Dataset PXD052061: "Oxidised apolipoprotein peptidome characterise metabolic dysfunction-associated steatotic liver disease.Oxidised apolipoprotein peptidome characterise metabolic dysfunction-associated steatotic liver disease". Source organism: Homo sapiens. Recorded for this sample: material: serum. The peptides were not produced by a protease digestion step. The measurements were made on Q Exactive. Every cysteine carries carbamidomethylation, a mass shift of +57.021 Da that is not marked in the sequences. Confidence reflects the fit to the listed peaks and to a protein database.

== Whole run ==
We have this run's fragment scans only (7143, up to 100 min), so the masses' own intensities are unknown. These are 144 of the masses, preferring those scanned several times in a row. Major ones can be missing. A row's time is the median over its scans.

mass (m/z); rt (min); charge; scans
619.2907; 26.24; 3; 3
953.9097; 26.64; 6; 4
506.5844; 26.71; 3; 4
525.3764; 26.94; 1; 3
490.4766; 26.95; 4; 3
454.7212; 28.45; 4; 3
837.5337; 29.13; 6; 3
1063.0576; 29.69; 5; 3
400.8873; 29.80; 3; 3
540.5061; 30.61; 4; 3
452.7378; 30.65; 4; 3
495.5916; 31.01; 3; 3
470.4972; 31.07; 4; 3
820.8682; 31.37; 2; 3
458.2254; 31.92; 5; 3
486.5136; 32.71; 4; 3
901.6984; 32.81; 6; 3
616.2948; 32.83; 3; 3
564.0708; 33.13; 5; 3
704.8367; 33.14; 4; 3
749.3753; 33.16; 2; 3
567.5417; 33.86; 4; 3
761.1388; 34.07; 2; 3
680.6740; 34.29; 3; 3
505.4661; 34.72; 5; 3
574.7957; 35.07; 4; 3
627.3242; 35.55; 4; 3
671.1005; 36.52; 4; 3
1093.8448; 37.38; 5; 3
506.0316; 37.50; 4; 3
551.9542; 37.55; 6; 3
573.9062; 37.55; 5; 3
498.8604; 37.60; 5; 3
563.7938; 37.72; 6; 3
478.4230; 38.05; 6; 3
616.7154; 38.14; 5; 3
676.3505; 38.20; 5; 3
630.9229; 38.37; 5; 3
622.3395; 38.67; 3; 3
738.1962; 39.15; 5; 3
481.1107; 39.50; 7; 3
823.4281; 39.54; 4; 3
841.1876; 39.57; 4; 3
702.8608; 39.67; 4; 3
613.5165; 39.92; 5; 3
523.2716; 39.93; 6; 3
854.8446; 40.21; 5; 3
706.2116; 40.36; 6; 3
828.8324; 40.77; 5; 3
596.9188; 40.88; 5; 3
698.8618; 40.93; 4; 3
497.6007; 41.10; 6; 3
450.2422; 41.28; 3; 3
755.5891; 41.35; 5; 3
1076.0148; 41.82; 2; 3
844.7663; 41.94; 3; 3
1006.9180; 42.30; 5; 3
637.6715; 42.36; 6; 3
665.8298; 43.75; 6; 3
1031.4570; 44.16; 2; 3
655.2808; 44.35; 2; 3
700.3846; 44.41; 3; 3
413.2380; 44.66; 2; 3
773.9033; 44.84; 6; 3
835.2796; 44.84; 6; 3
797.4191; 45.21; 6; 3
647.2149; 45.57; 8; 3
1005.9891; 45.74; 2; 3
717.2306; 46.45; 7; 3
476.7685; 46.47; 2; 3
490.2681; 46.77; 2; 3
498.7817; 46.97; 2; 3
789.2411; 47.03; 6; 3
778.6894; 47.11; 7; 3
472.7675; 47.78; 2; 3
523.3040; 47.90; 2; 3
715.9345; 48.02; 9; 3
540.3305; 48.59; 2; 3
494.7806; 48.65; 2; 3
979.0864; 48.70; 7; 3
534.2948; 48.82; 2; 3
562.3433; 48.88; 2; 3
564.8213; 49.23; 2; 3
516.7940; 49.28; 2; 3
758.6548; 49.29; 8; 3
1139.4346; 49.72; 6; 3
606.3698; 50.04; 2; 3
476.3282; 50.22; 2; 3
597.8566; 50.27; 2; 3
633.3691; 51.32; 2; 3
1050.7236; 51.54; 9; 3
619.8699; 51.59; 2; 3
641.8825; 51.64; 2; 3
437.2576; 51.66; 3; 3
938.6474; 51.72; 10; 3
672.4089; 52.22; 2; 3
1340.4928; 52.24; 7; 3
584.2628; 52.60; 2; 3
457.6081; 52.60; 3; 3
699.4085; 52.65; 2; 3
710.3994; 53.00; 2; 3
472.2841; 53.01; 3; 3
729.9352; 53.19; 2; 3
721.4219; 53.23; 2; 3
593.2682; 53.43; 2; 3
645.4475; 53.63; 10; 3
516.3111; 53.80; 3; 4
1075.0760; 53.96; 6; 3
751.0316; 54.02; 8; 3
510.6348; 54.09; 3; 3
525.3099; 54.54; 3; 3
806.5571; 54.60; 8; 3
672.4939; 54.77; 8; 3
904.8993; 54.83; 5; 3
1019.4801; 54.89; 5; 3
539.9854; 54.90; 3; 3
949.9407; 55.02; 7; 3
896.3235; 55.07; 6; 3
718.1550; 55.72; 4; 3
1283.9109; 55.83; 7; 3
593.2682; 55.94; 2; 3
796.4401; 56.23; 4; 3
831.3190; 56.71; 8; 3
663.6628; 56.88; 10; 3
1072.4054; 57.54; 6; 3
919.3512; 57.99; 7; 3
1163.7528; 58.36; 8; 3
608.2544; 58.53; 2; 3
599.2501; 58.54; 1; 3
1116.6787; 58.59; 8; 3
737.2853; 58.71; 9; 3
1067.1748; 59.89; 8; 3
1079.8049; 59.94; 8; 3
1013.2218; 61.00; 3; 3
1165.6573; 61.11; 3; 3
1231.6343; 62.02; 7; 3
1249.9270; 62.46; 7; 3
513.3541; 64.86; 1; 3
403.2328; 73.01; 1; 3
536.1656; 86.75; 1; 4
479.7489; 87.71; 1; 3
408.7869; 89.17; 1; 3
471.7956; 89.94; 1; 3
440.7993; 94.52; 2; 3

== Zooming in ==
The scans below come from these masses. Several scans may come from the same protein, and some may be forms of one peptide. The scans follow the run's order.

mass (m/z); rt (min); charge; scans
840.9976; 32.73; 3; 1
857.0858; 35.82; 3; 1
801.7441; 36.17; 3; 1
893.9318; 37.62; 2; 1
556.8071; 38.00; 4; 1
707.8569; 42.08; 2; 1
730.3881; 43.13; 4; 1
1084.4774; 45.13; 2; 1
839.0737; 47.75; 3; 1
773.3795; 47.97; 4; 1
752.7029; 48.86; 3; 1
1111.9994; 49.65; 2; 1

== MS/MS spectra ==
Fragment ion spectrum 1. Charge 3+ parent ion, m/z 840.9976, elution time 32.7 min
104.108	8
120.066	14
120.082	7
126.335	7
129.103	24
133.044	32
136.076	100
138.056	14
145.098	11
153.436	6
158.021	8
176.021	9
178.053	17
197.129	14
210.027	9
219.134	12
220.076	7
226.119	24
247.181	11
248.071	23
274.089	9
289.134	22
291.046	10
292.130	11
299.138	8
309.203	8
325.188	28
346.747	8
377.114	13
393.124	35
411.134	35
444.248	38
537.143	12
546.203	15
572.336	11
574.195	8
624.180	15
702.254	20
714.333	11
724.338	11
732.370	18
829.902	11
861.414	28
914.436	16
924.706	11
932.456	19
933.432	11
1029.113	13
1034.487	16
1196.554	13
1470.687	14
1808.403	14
Interpretation: CSYYQSCCTDYTAECKPQVT
P(correct): 0.99
Competing matches: nothing close
Fragment matches: 120.066 = y_1; 219.134 = y_2; 444.248 = y_4; 572.336 = y_5; 732.370 = y_6; 861.414 = y_7; 932.456 = y_8; 1196.554 = y_10; 248.071 = b_2; 411.134 = b_3; 574.195 = b_4; 702.254 = b_5; 914.436 = y_8-18; 393.124 = b_3-18; 133.044 = a_1; 220.076 = a_2; 546.203 = a_4; 226.119 = internal PQ; 289.134 = internal CK; 292.130 = internal YQ; 325.188 = internal PQV; 377.114 = internal CTD; 537.143 = internal CCTD; 136.076 = imm Y

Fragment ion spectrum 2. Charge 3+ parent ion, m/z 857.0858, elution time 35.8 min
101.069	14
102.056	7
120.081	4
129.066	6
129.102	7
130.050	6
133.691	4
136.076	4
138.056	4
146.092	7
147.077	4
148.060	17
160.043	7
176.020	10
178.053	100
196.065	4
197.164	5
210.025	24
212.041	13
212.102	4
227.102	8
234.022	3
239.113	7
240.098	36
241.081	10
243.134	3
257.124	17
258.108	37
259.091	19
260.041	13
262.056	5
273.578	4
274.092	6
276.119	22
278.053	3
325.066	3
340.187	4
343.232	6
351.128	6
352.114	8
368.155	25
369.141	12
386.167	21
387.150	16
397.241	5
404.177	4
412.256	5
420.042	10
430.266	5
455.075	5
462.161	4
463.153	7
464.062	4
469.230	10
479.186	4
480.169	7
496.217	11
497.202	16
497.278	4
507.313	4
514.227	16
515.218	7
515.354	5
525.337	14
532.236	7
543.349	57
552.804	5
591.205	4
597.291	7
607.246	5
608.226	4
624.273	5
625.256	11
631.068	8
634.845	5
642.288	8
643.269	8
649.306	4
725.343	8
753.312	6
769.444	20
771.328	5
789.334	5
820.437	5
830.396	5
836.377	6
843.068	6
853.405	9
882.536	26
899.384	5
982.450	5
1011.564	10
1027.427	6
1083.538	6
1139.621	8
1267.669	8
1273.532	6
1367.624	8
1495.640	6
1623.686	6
Interpretation: KTLSLPELEQQQEQQQEQQQE
P(correct): 0.99
Competing matches: nothing close
Fragment matches: 148.060 = y_1; 276.119 = y_2; 404.177 = y_3; 532.236 = y_4; 789.334 = y_6; 343.232 = b_3; 430.266 = b_4; 543.349 = b_5; 769.444 = b_7; 882.536 = b_8; 1011.564 = b_9; 1139.621 = b_10; 1083.538 = b_18^2+; 130.050 = y_1-18; 258.108 = y_2-18; 259.091 = y_2-17; 386.167 = y_3-18; 387.150 = y_3-17; 514.227 = y_4-18; 643.269 = y_5-18; 771.328 = y_6-18; 899.384 = y_7-18; 412.256 = b_4-18; 525.337 = b_5-18; 497.278 = b_9-18^2+; 515.354 = a_5; 340.187 = internal LPE; 469.230 = internal PELE; 597.291 = internal PELEQ; 725.343 = internal PELEQQ; 101.069 = imm Q; 102.056 = imm E

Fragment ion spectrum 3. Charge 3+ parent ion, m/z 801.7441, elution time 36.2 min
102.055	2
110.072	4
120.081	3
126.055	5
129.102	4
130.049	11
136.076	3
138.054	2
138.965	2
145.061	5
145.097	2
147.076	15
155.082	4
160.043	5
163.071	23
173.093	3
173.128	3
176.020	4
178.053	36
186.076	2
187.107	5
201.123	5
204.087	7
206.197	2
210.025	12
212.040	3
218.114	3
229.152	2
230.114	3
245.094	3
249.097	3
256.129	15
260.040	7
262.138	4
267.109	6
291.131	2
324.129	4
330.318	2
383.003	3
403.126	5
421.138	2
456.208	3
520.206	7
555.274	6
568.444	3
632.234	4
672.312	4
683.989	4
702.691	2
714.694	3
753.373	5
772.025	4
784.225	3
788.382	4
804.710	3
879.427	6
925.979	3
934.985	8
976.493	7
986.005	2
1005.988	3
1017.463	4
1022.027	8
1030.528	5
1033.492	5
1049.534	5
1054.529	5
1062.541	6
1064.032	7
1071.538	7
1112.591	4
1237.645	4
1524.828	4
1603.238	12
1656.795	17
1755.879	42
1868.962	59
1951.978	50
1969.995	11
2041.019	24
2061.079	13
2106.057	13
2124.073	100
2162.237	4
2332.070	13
Interpretation: GSEM(ox)VVAGKLQDRGPDVLTATVSG
P(correct): 0.90
Competing matches: nothing close
Fragment matches: 163.071 = y_2; 262.138 = y_3; 145.061 = b_2; 421.138 = b_4; 520.206 = b_5; 1656.795 = b_16; 1755.879 = b_17; 1868.962 = b_18; 934.985 = b_18^2+; 1969.995 = b_19; 2041.019 = b_20; 1071.538 = b_21^2+; 403.126 = b_4-18; 456.208 = b_5-64; 555.274 = b_6-64; 672.312 = b_7-18; 925.979 = b_18-18^2+; 1951.978 = b_19-18; 976.493 = b_19-18^2+; 2124.073 = b_21-18; 1062.541 = b_21-18^2+; 145.097 = internal TA-28; 155.082 = internal GP; 173.093 = internal TA; 173.128 = internal TV-28; 187.107 = internal VS; 201.123 = internal TV; 102.055 = imm E

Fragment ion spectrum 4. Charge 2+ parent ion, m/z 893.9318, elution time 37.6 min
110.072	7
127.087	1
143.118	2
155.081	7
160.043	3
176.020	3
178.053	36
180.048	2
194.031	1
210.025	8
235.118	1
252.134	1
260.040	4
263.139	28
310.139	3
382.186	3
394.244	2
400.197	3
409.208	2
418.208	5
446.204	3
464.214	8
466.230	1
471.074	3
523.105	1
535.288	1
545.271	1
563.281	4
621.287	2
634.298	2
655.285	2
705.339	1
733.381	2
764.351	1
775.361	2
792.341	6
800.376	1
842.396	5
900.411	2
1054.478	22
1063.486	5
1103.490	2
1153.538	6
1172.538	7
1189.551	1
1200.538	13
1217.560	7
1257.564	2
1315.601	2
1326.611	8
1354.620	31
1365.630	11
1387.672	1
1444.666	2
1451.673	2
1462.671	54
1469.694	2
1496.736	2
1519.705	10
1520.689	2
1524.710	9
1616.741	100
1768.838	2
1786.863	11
Interpretation: GLPGPPDVPDHAAYHPF
P(correct): 0.99
Competing matches: nothing close
Fragment matches: 263.139 = y_2; 400.197 = y_3; 634.298 = y_5; 705.339 = y_6; 842.396 = y_7; 1054.478 = y_9; 1153.538 = y_10; 1365.630 = y_12; 1462.671 = y_13; 1519.705 = y_14; 1616.741 = y_15; 733.381 = b_8; 1387.672 = b_14; 1524.710 = b_15; 382.186 = y_3-18; 1444.666 = y_13-18; 143.118 = a_2; 1496.736 = a_15; 1786.863 = prec; 127.087 = internal PG-28; 155.081 = internal PG; 235.118 = internal HP; 252.134 = internal PGP; 310.139 = internal PPD; 409.208 = internal PPDV; 464.214 = internal PGPPD; 563.281 = internal PGPPDV; 621.287 = internal PPDVPD; 655.285 = internal PDHAAY; 110.072 = imm H

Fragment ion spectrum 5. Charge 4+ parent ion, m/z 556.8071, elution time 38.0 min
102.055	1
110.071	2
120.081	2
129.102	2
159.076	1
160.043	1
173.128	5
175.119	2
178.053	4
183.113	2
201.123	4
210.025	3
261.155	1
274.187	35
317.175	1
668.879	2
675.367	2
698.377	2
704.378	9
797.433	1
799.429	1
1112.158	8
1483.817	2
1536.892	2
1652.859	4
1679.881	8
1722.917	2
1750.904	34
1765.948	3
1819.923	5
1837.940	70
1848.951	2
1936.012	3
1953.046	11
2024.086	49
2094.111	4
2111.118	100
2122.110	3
Interpretation: ISASAEELRQRLAPLAEDVR
P(correct): 0.90
Competing matches: nothing close
Fragment matches: 175.119 = y_1; 274.187 = y_2; 799.429 = y_7; 1536.892 = y_13; 1953.046 = y_17; 2024.086 = y_18; 675.367 = y_18^3+; 2111.118 = y_19; 704.378 = y_19^3+; 201.123 = b_2; 1936.012 = y_17-17; 183.113 = b_2-18; 173.128 = a_2; 159.076 = internal SA; 102.055 = imm E

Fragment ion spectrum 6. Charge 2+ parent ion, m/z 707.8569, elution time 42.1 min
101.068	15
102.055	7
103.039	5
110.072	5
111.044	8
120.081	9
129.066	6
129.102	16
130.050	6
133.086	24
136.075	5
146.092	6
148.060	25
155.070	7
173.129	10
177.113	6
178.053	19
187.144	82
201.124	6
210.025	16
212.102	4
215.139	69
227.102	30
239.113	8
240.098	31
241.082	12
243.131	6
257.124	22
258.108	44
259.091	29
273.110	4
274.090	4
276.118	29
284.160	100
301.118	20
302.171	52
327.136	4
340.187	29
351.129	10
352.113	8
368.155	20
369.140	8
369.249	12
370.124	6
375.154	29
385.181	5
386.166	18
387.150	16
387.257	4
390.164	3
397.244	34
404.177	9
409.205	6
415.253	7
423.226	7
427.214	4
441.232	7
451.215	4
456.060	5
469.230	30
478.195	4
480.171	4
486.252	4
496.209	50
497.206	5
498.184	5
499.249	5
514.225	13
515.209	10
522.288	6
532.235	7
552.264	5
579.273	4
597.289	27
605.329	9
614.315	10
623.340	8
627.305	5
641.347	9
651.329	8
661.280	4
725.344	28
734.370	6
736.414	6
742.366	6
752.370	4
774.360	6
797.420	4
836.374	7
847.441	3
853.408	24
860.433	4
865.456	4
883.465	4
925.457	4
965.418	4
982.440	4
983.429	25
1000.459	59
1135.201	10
Compared with scan 2, this peptide measures about 1154.54 Da lighter. Shared peaks include scan 2's y_1, y_2, y_3 and y_4.
Interpretation: TLSLPELEQQQE
P(correct): 0.99
Competing matches: nothing close
Fragment matches: 148.060 = y_1; 276.118 = y_2; 404.177 = y_3; 532.235 = y_4; 661.280 = y_5; 774.360 = y_6; 1000.459 = y_8; 215.139 = b_2; 302.171 = b_3; 415.253 = b_4; 641.347 = b_6; 130.050 = y_1-18; 258.108 = y_2-18; 259.091 = y_2-17; 386.166 = y_3-18; 387.150 = y_3-17; 514.225 = y_4-18; 515.209 = y_4-17; 982.440 = y_8-18; 983.429 = y_8-17; 284.160 = b_3-18; 397.244 = b_4-18; 623.340 = b_6-18; 865.456 = b_8-18; 187.144 = a_2; 387.257 = a_4; 173.129 = internal LS-28; 201.124 = internal LS; 227.102 = internal PE; 243.131 = internal EL; 257.124 = internal QQ; 340.187 = internal LPE; 385.181 = internal QQQ; 469.230 = internal PELE; 499.249 = internal LEQQ; 597.289 = internal PELEQ; 725.344 = internal PELEQQ; 102.055 = imm E

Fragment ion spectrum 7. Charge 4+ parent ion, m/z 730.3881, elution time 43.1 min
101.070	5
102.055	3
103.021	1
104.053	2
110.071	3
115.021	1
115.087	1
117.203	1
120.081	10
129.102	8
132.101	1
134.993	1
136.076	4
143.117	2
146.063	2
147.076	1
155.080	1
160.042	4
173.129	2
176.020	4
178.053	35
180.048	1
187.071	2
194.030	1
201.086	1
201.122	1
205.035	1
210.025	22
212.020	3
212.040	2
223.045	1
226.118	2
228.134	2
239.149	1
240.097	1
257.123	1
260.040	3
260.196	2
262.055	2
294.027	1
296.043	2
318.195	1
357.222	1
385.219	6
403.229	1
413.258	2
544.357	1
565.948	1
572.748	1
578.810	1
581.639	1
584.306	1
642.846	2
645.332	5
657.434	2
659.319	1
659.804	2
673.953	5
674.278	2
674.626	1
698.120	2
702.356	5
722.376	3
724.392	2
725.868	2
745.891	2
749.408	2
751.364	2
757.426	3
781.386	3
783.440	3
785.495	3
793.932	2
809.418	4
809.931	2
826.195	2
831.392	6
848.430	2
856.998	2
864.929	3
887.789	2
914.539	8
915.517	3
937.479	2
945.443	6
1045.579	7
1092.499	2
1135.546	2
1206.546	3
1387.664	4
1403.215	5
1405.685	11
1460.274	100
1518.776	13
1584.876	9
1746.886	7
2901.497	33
Interpretation: RVEPYGENFNKALVQQMEQLRQKL
P(correct): 0.99
Competing matches: nothing close
Fragment matches: 132.101 = y_1; 260.196 = y_2; 544.357 = y_4; 657.434 = y_5; 785.495 = y_6; 914.539 = y_7; 1045.579 = y_8; 757.426 = y_12^2+; 1584.876 = y_13; 856.998 = y_14^2+; 385.219 = b_3; 645.332 = b_5; 702.356 = b_6; 831.392 = b_7; 945.443 = b_8; 1092.499 = b_9; 1206.546 = b_10; 1405.685 = b_12; 1518.776 = b_13; 809.418 = b_14^2+; 937.479 = b_16^2+; 578.810 = y_9-17^2+; 642.846 = y_10-17^2+; 239.149 = b_2-17; 120.081 = b_2-17^2+; 659.319 = b_11-17^2+; 1387.664 = b_12-18; 751.364 = b_13-17^2+; 864.929 = b_15-17^2+; 357.222 = a_3; 413.258 = internal RQK; 101.070 = imm Q; 102.055 = imm E; 104.053 = imm M; 136.076 = imm Y

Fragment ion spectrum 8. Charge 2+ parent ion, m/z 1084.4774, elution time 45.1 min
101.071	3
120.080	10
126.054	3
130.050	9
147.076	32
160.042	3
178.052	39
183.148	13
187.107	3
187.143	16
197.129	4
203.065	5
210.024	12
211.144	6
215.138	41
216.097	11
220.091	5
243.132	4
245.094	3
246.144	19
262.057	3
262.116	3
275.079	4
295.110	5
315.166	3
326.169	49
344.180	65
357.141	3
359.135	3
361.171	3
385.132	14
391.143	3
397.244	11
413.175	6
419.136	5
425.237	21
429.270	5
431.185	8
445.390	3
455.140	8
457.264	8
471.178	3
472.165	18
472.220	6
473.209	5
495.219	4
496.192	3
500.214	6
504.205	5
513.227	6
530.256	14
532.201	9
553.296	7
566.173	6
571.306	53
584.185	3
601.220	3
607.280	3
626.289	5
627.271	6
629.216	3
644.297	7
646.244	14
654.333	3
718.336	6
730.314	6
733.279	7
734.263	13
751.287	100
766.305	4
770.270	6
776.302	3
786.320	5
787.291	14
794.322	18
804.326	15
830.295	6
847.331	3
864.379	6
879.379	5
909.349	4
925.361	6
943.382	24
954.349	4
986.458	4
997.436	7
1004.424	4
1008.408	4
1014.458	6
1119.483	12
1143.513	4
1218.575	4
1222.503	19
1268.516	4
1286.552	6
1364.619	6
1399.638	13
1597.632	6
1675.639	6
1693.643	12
Interpretation: TNTNVNCPIECFM(ox)PLDVQ
P(correct): 0.99
Competing matches: nothing close
Fragment matches: 147.076 = y_1; 246.144 = y_2; 361.171 = y_3; 571.306 = y_5; 718.336 = y_6; 1364.619 = y_11; 216.097 = b_2; 431.185 = b_4; 530.256 = b_5; 644.297 = b_6; 804.326 = b_7; 1014.458 = b_9; 1143.513 = b_10; 1597.632 = b_13; 130.050 = y_1-17; 553.296 = y_5-18; 1008.408 = y_8-17; 413.175 = b_4-18; 513.227 = b_5-17; 626.289 = b_6-18; 627.271 = b_6-17; 786.320 = b_7-18; 787.291 = b_7-17; 997.436 = b_9-17; 315.166 = internal TNV; 326.169 = internal PLD; 425.237 = internal PLDV; 455.140 = internal CFM(ox); 500.214 = internal CPIE; 584.185 = internal ECFM(ox); 794.322 = internal PIECFM(ox); 101.071 = imm Q; 120.080 = imm F

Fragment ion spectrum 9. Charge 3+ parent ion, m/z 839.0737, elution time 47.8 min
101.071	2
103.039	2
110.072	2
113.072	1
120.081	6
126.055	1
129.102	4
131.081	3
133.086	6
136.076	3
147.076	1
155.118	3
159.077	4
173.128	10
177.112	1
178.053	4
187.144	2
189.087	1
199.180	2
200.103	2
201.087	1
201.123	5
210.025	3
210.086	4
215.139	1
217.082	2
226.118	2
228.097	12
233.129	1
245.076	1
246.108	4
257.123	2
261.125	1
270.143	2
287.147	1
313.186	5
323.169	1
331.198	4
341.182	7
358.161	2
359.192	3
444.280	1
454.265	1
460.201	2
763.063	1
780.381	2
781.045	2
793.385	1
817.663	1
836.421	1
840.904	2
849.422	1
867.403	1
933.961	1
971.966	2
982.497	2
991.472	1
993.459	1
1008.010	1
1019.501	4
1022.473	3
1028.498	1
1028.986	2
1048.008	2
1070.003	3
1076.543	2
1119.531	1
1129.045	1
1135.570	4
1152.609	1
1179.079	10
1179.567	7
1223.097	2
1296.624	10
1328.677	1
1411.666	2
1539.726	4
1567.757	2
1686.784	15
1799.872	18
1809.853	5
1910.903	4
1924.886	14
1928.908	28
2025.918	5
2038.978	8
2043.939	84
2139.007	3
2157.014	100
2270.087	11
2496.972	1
Interpretation: ASSIIDELFQDRFFTREPQDT
P(correct): 0.99
Competing matches: nothing close
Fragment matches: 460.201 = y_4; 993.459 = y_8; 1296.624 = y_10; 1411.666 = y_11; 1539.726 = y_12; 1686.784 = y_13; 1799.872 = y_14; 1928.908 = y_15; 2043.939 = y_16; 1022.473 = y_16^2+; 2157.014 = y_17; 2270.087 = y_18; 1135.570 = y_18^2+; 1179.079 = y_19^2+; 159.077 = b_2; 246.108 = b_3; 359.192 = b_4; 1028.498 = b_17^2+; 217.082 = y_2-18; 1910.903 = y_15-18; 2025.918 = y_16-18; 2139.007 = y_17-18; 1070.003 = y_17-18^2+; 228.097 = b_3-18; 341.182 = b_4-18; 454.265 = b_5-18; 2038.978 = b_17-17; 1019.501 = b_17-18^2+; 131.081 = a_2; 331.198 = a_4; 173.128 = internal SI-28; 201.123 = internal SI; 226.118 = internal PQ; 245.076 = internal DE; 358.161 = internal IDE; 101.071 = imm Q; 120.081 = imm F

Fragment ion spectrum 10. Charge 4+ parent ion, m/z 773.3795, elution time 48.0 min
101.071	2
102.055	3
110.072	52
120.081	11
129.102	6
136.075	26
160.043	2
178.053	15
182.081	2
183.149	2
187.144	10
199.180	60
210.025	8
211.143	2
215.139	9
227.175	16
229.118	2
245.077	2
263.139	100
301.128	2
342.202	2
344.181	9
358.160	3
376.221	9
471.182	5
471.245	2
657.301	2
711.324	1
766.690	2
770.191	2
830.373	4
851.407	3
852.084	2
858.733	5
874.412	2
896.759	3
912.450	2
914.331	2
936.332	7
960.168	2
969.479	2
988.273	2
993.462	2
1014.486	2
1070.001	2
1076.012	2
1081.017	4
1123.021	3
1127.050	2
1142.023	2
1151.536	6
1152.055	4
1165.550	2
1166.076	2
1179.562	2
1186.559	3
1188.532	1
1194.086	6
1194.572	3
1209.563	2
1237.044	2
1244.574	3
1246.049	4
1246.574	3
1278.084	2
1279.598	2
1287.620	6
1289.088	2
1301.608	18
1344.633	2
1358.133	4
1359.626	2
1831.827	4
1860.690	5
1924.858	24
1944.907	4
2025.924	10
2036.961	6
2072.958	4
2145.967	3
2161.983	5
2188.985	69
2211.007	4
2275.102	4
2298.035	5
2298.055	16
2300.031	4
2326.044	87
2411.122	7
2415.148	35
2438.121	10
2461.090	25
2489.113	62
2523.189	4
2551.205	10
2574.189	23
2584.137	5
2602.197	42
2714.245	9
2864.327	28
Interpretation: IIDELFQDRFFTREPQDTYHYLPF
P(correct): 0.90
Competing matches: nothing close
Fragment matches: 263.139 = y_2; 376.221 = y_3; 2864.327 = y_22; 227.175 = b_2; 342.202 = b_3; 471.245 = b_4; 1076.012 = b_17^2+; 2415.148 = b_19; 851.407 = b_20^3+; 1358.133 = b_21^2+; 199.180 = a_2; 358.160 = internal IDE; 101.071 = imm Q; 102.055 = imm E; 110.072 = imm H; 120.081 = imm F; 136.075 = imm Y

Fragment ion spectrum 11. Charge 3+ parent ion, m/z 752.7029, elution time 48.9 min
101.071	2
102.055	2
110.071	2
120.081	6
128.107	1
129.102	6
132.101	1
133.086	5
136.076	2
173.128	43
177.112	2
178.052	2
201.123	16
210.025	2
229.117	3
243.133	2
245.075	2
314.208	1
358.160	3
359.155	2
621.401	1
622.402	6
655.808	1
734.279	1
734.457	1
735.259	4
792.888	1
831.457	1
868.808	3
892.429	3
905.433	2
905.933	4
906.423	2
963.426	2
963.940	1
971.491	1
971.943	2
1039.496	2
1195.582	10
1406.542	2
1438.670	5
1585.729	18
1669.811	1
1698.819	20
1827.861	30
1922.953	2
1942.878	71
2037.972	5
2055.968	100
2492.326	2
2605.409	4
Interpretation: SIIDELFQDRFFTREPQD
P(correct): 0.99
Competing matches: nothing close
Fragment matches: 359.155 = y_3; 1195.582 = y_9; 655.808 = y_10^2+; 1438.670 = y_11; 1585.729 = y_12; 1698.819 = y_13; 1827.861 = y_14; 1942.878 = y_15; 971.943 = y_15^2+; 2055.968 = y_16; 201.123 = b_2; 314.208 = b_3; 245.075 = y_2-17; 905.433 = y_14-18^2+; 905.933 = y_14-17^2+; 963.426 = y_15-17^2+; 2037.972 = y_16-18; 173.128 = a_2; 229.117 = internal ID; 243.133 = internal EL; 358.160 = internal IDE; 101.071 = imm Q; 102.055 = imm E; 120.081 = imm F

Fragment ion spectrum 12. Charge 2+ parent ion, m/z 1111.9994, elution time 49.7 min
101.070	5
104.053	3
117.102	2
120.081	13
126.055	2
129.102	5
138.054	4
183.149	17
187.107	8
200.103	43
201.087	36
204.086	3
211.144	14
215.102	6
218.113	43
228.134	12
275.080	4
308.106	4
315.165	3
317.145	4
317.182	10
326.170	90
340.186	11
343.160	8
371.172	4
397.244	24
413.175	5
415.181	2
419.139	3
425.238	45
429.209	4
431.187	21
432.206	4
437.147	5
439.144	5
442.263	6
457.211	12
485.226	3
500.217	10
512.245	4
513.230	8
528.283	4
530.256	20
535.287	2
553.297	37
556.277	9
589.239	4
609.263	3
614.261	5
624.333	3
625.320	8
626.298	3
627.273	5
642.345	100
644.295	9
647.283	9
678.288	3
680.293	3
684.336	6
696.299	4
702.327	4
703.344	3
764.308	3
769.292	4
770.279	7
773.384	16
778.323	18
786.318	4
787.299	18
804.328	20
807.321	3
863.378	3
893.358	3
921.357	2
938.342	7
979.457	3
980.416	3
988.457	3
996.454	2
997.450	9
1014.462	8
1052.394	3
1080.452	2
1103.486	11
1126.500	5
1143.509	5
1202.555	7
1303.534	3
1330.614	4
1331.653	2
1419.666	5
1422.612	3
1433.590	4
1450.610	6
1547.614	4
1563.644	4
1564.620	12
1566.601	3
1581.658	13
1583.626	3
Against scan 8, the neutral mass is about 55.04 Da heavier. The peaks in common include scan 8's b_4, b_5, b_6, b_7, b_9 and b_10. Shifted by that mass: scan 8's y_6 to 773.384 (y_7 here), y_11 to 1419.666 (y_12 here).
Interpretation: TNTNVNCPIECFMPLDVQA
P(correct): 0.99
Competing matches: nothing close
Fragment matches: 218.113 = y_2; 317.182 = y_3; 432.206 = y_4; 642.345 = y_6; 773.384 = y_7; 1419.666 = y_12; 317.145 = b_3; 431.187 = b_4; 530.256 = b_5; 644.295 = b_6; 804.328 = b_7; 1014.462 = b_9; 1143.509 = b_10; 1303.534 = b_11; 1450.610 = b_12; 1581.658 = b_13; 200.103 = y_2-18; 201.087 = y_2-17; 415.181 = y_4-17; 624.333 = y_6-18; 625.320 = y_6-17; 413.175 = b_4-18; 512.245 = b_5-18; 513.230 = b_5-17; 627.273 = b_6-17; 786.318 = b_7-18; 787.299 = b_7-17; 996.454 = b_9-18; 997.450 = b_9-17; 1433.590 = b_12-17; 1563.644 = b_13-18; 1564.620 = b_13-17; 1422.612 = a_12; 1103.486 = prec-17^2+; 183.149 = internal PI-28; 187.107 = internal DV-28; 211.144 = internal PI; 215.102 = internal DV; 228.134 = internal VQ; 275.080 = internal NC; 308.106 = internal CF; 315.165 = internal TNV; 326.170 = internal PLD; 340.186 = internal PIE; 343.160 = internal DVQ; 371.172 = internal CPI; 419.139 = internal ECF-18; 425.238 = internal PLDV; 429.209 = internal NTNV; 437.147 = internal ECF; 439.144 = internal CFM; 457.211 = internal MPLD; 500.217 = internal CPIE; 553.297 = internal PLDVQ; 647.283 = internal PIECF; 778.323 = internal PIECFM; 101.070 = imm Q; 104.053 = imm M; 120.081 = imm F

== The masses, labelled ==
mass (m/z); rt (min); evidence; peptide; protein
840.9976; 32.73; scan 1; CSYYQSCCTDYTAECKPQVT; VTN
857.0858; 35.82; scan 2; KTLSLPELEQQQEQQQEQQQE; APOA4
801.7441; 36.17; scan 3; GSEM(ox)VVAGKLQDRGPDVLTATVSG; ITIH4
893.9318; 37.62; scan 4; GLPGPPDVPDHAAYHPF; ITIH4
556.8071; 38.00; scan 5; ISASAEELRQRLAPLAEDVR; APOA4
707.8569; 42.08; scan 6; TLSLPELEQQQE; APOA4
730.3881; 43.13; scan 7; RVEPYGENFNKALVQQMEQLRQKL; APOA4
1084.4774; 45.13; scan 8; TNTNVNCPIECFM(ox)PLDVQ; FN1
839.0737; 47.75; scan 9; ASSIIDELFQDRFFTREPQDT; CLU
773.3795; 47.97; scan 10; IIDELFQDRFFTREPQDTYHYLPF; CLU
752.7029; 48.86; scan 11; SIIDELFQDRFFTREPQD; CLU
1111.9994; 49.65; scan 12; TNTNVNCPIECFMPLDVQA; FN1

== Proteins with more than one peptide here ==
- Scans 2, 5, 6 and 7: 4 peptides of Apolipoprotein A-IV (APOA4, P06727). These scans cover residues 256-275, 306-329 and 366-386 of its 396 residues.
- Scans 3 and 4: 2 peptides of Inter-alpha-trypsin inhibitor heavy chain H4 (ITIH4, Q14624). These scans cover residues 488-511 and 671-687 of its 930 residues.
- Scans 8 and 12: 2 peptides of Fibronectin (FN1, P02751). These scans cover residues 2452-2470 of its 2477 residues.
- Scans 9, 10 and 11: 3 peptides of Clusterin (CLU, P10909). These scans cover residues 183-209 of its 449 residues.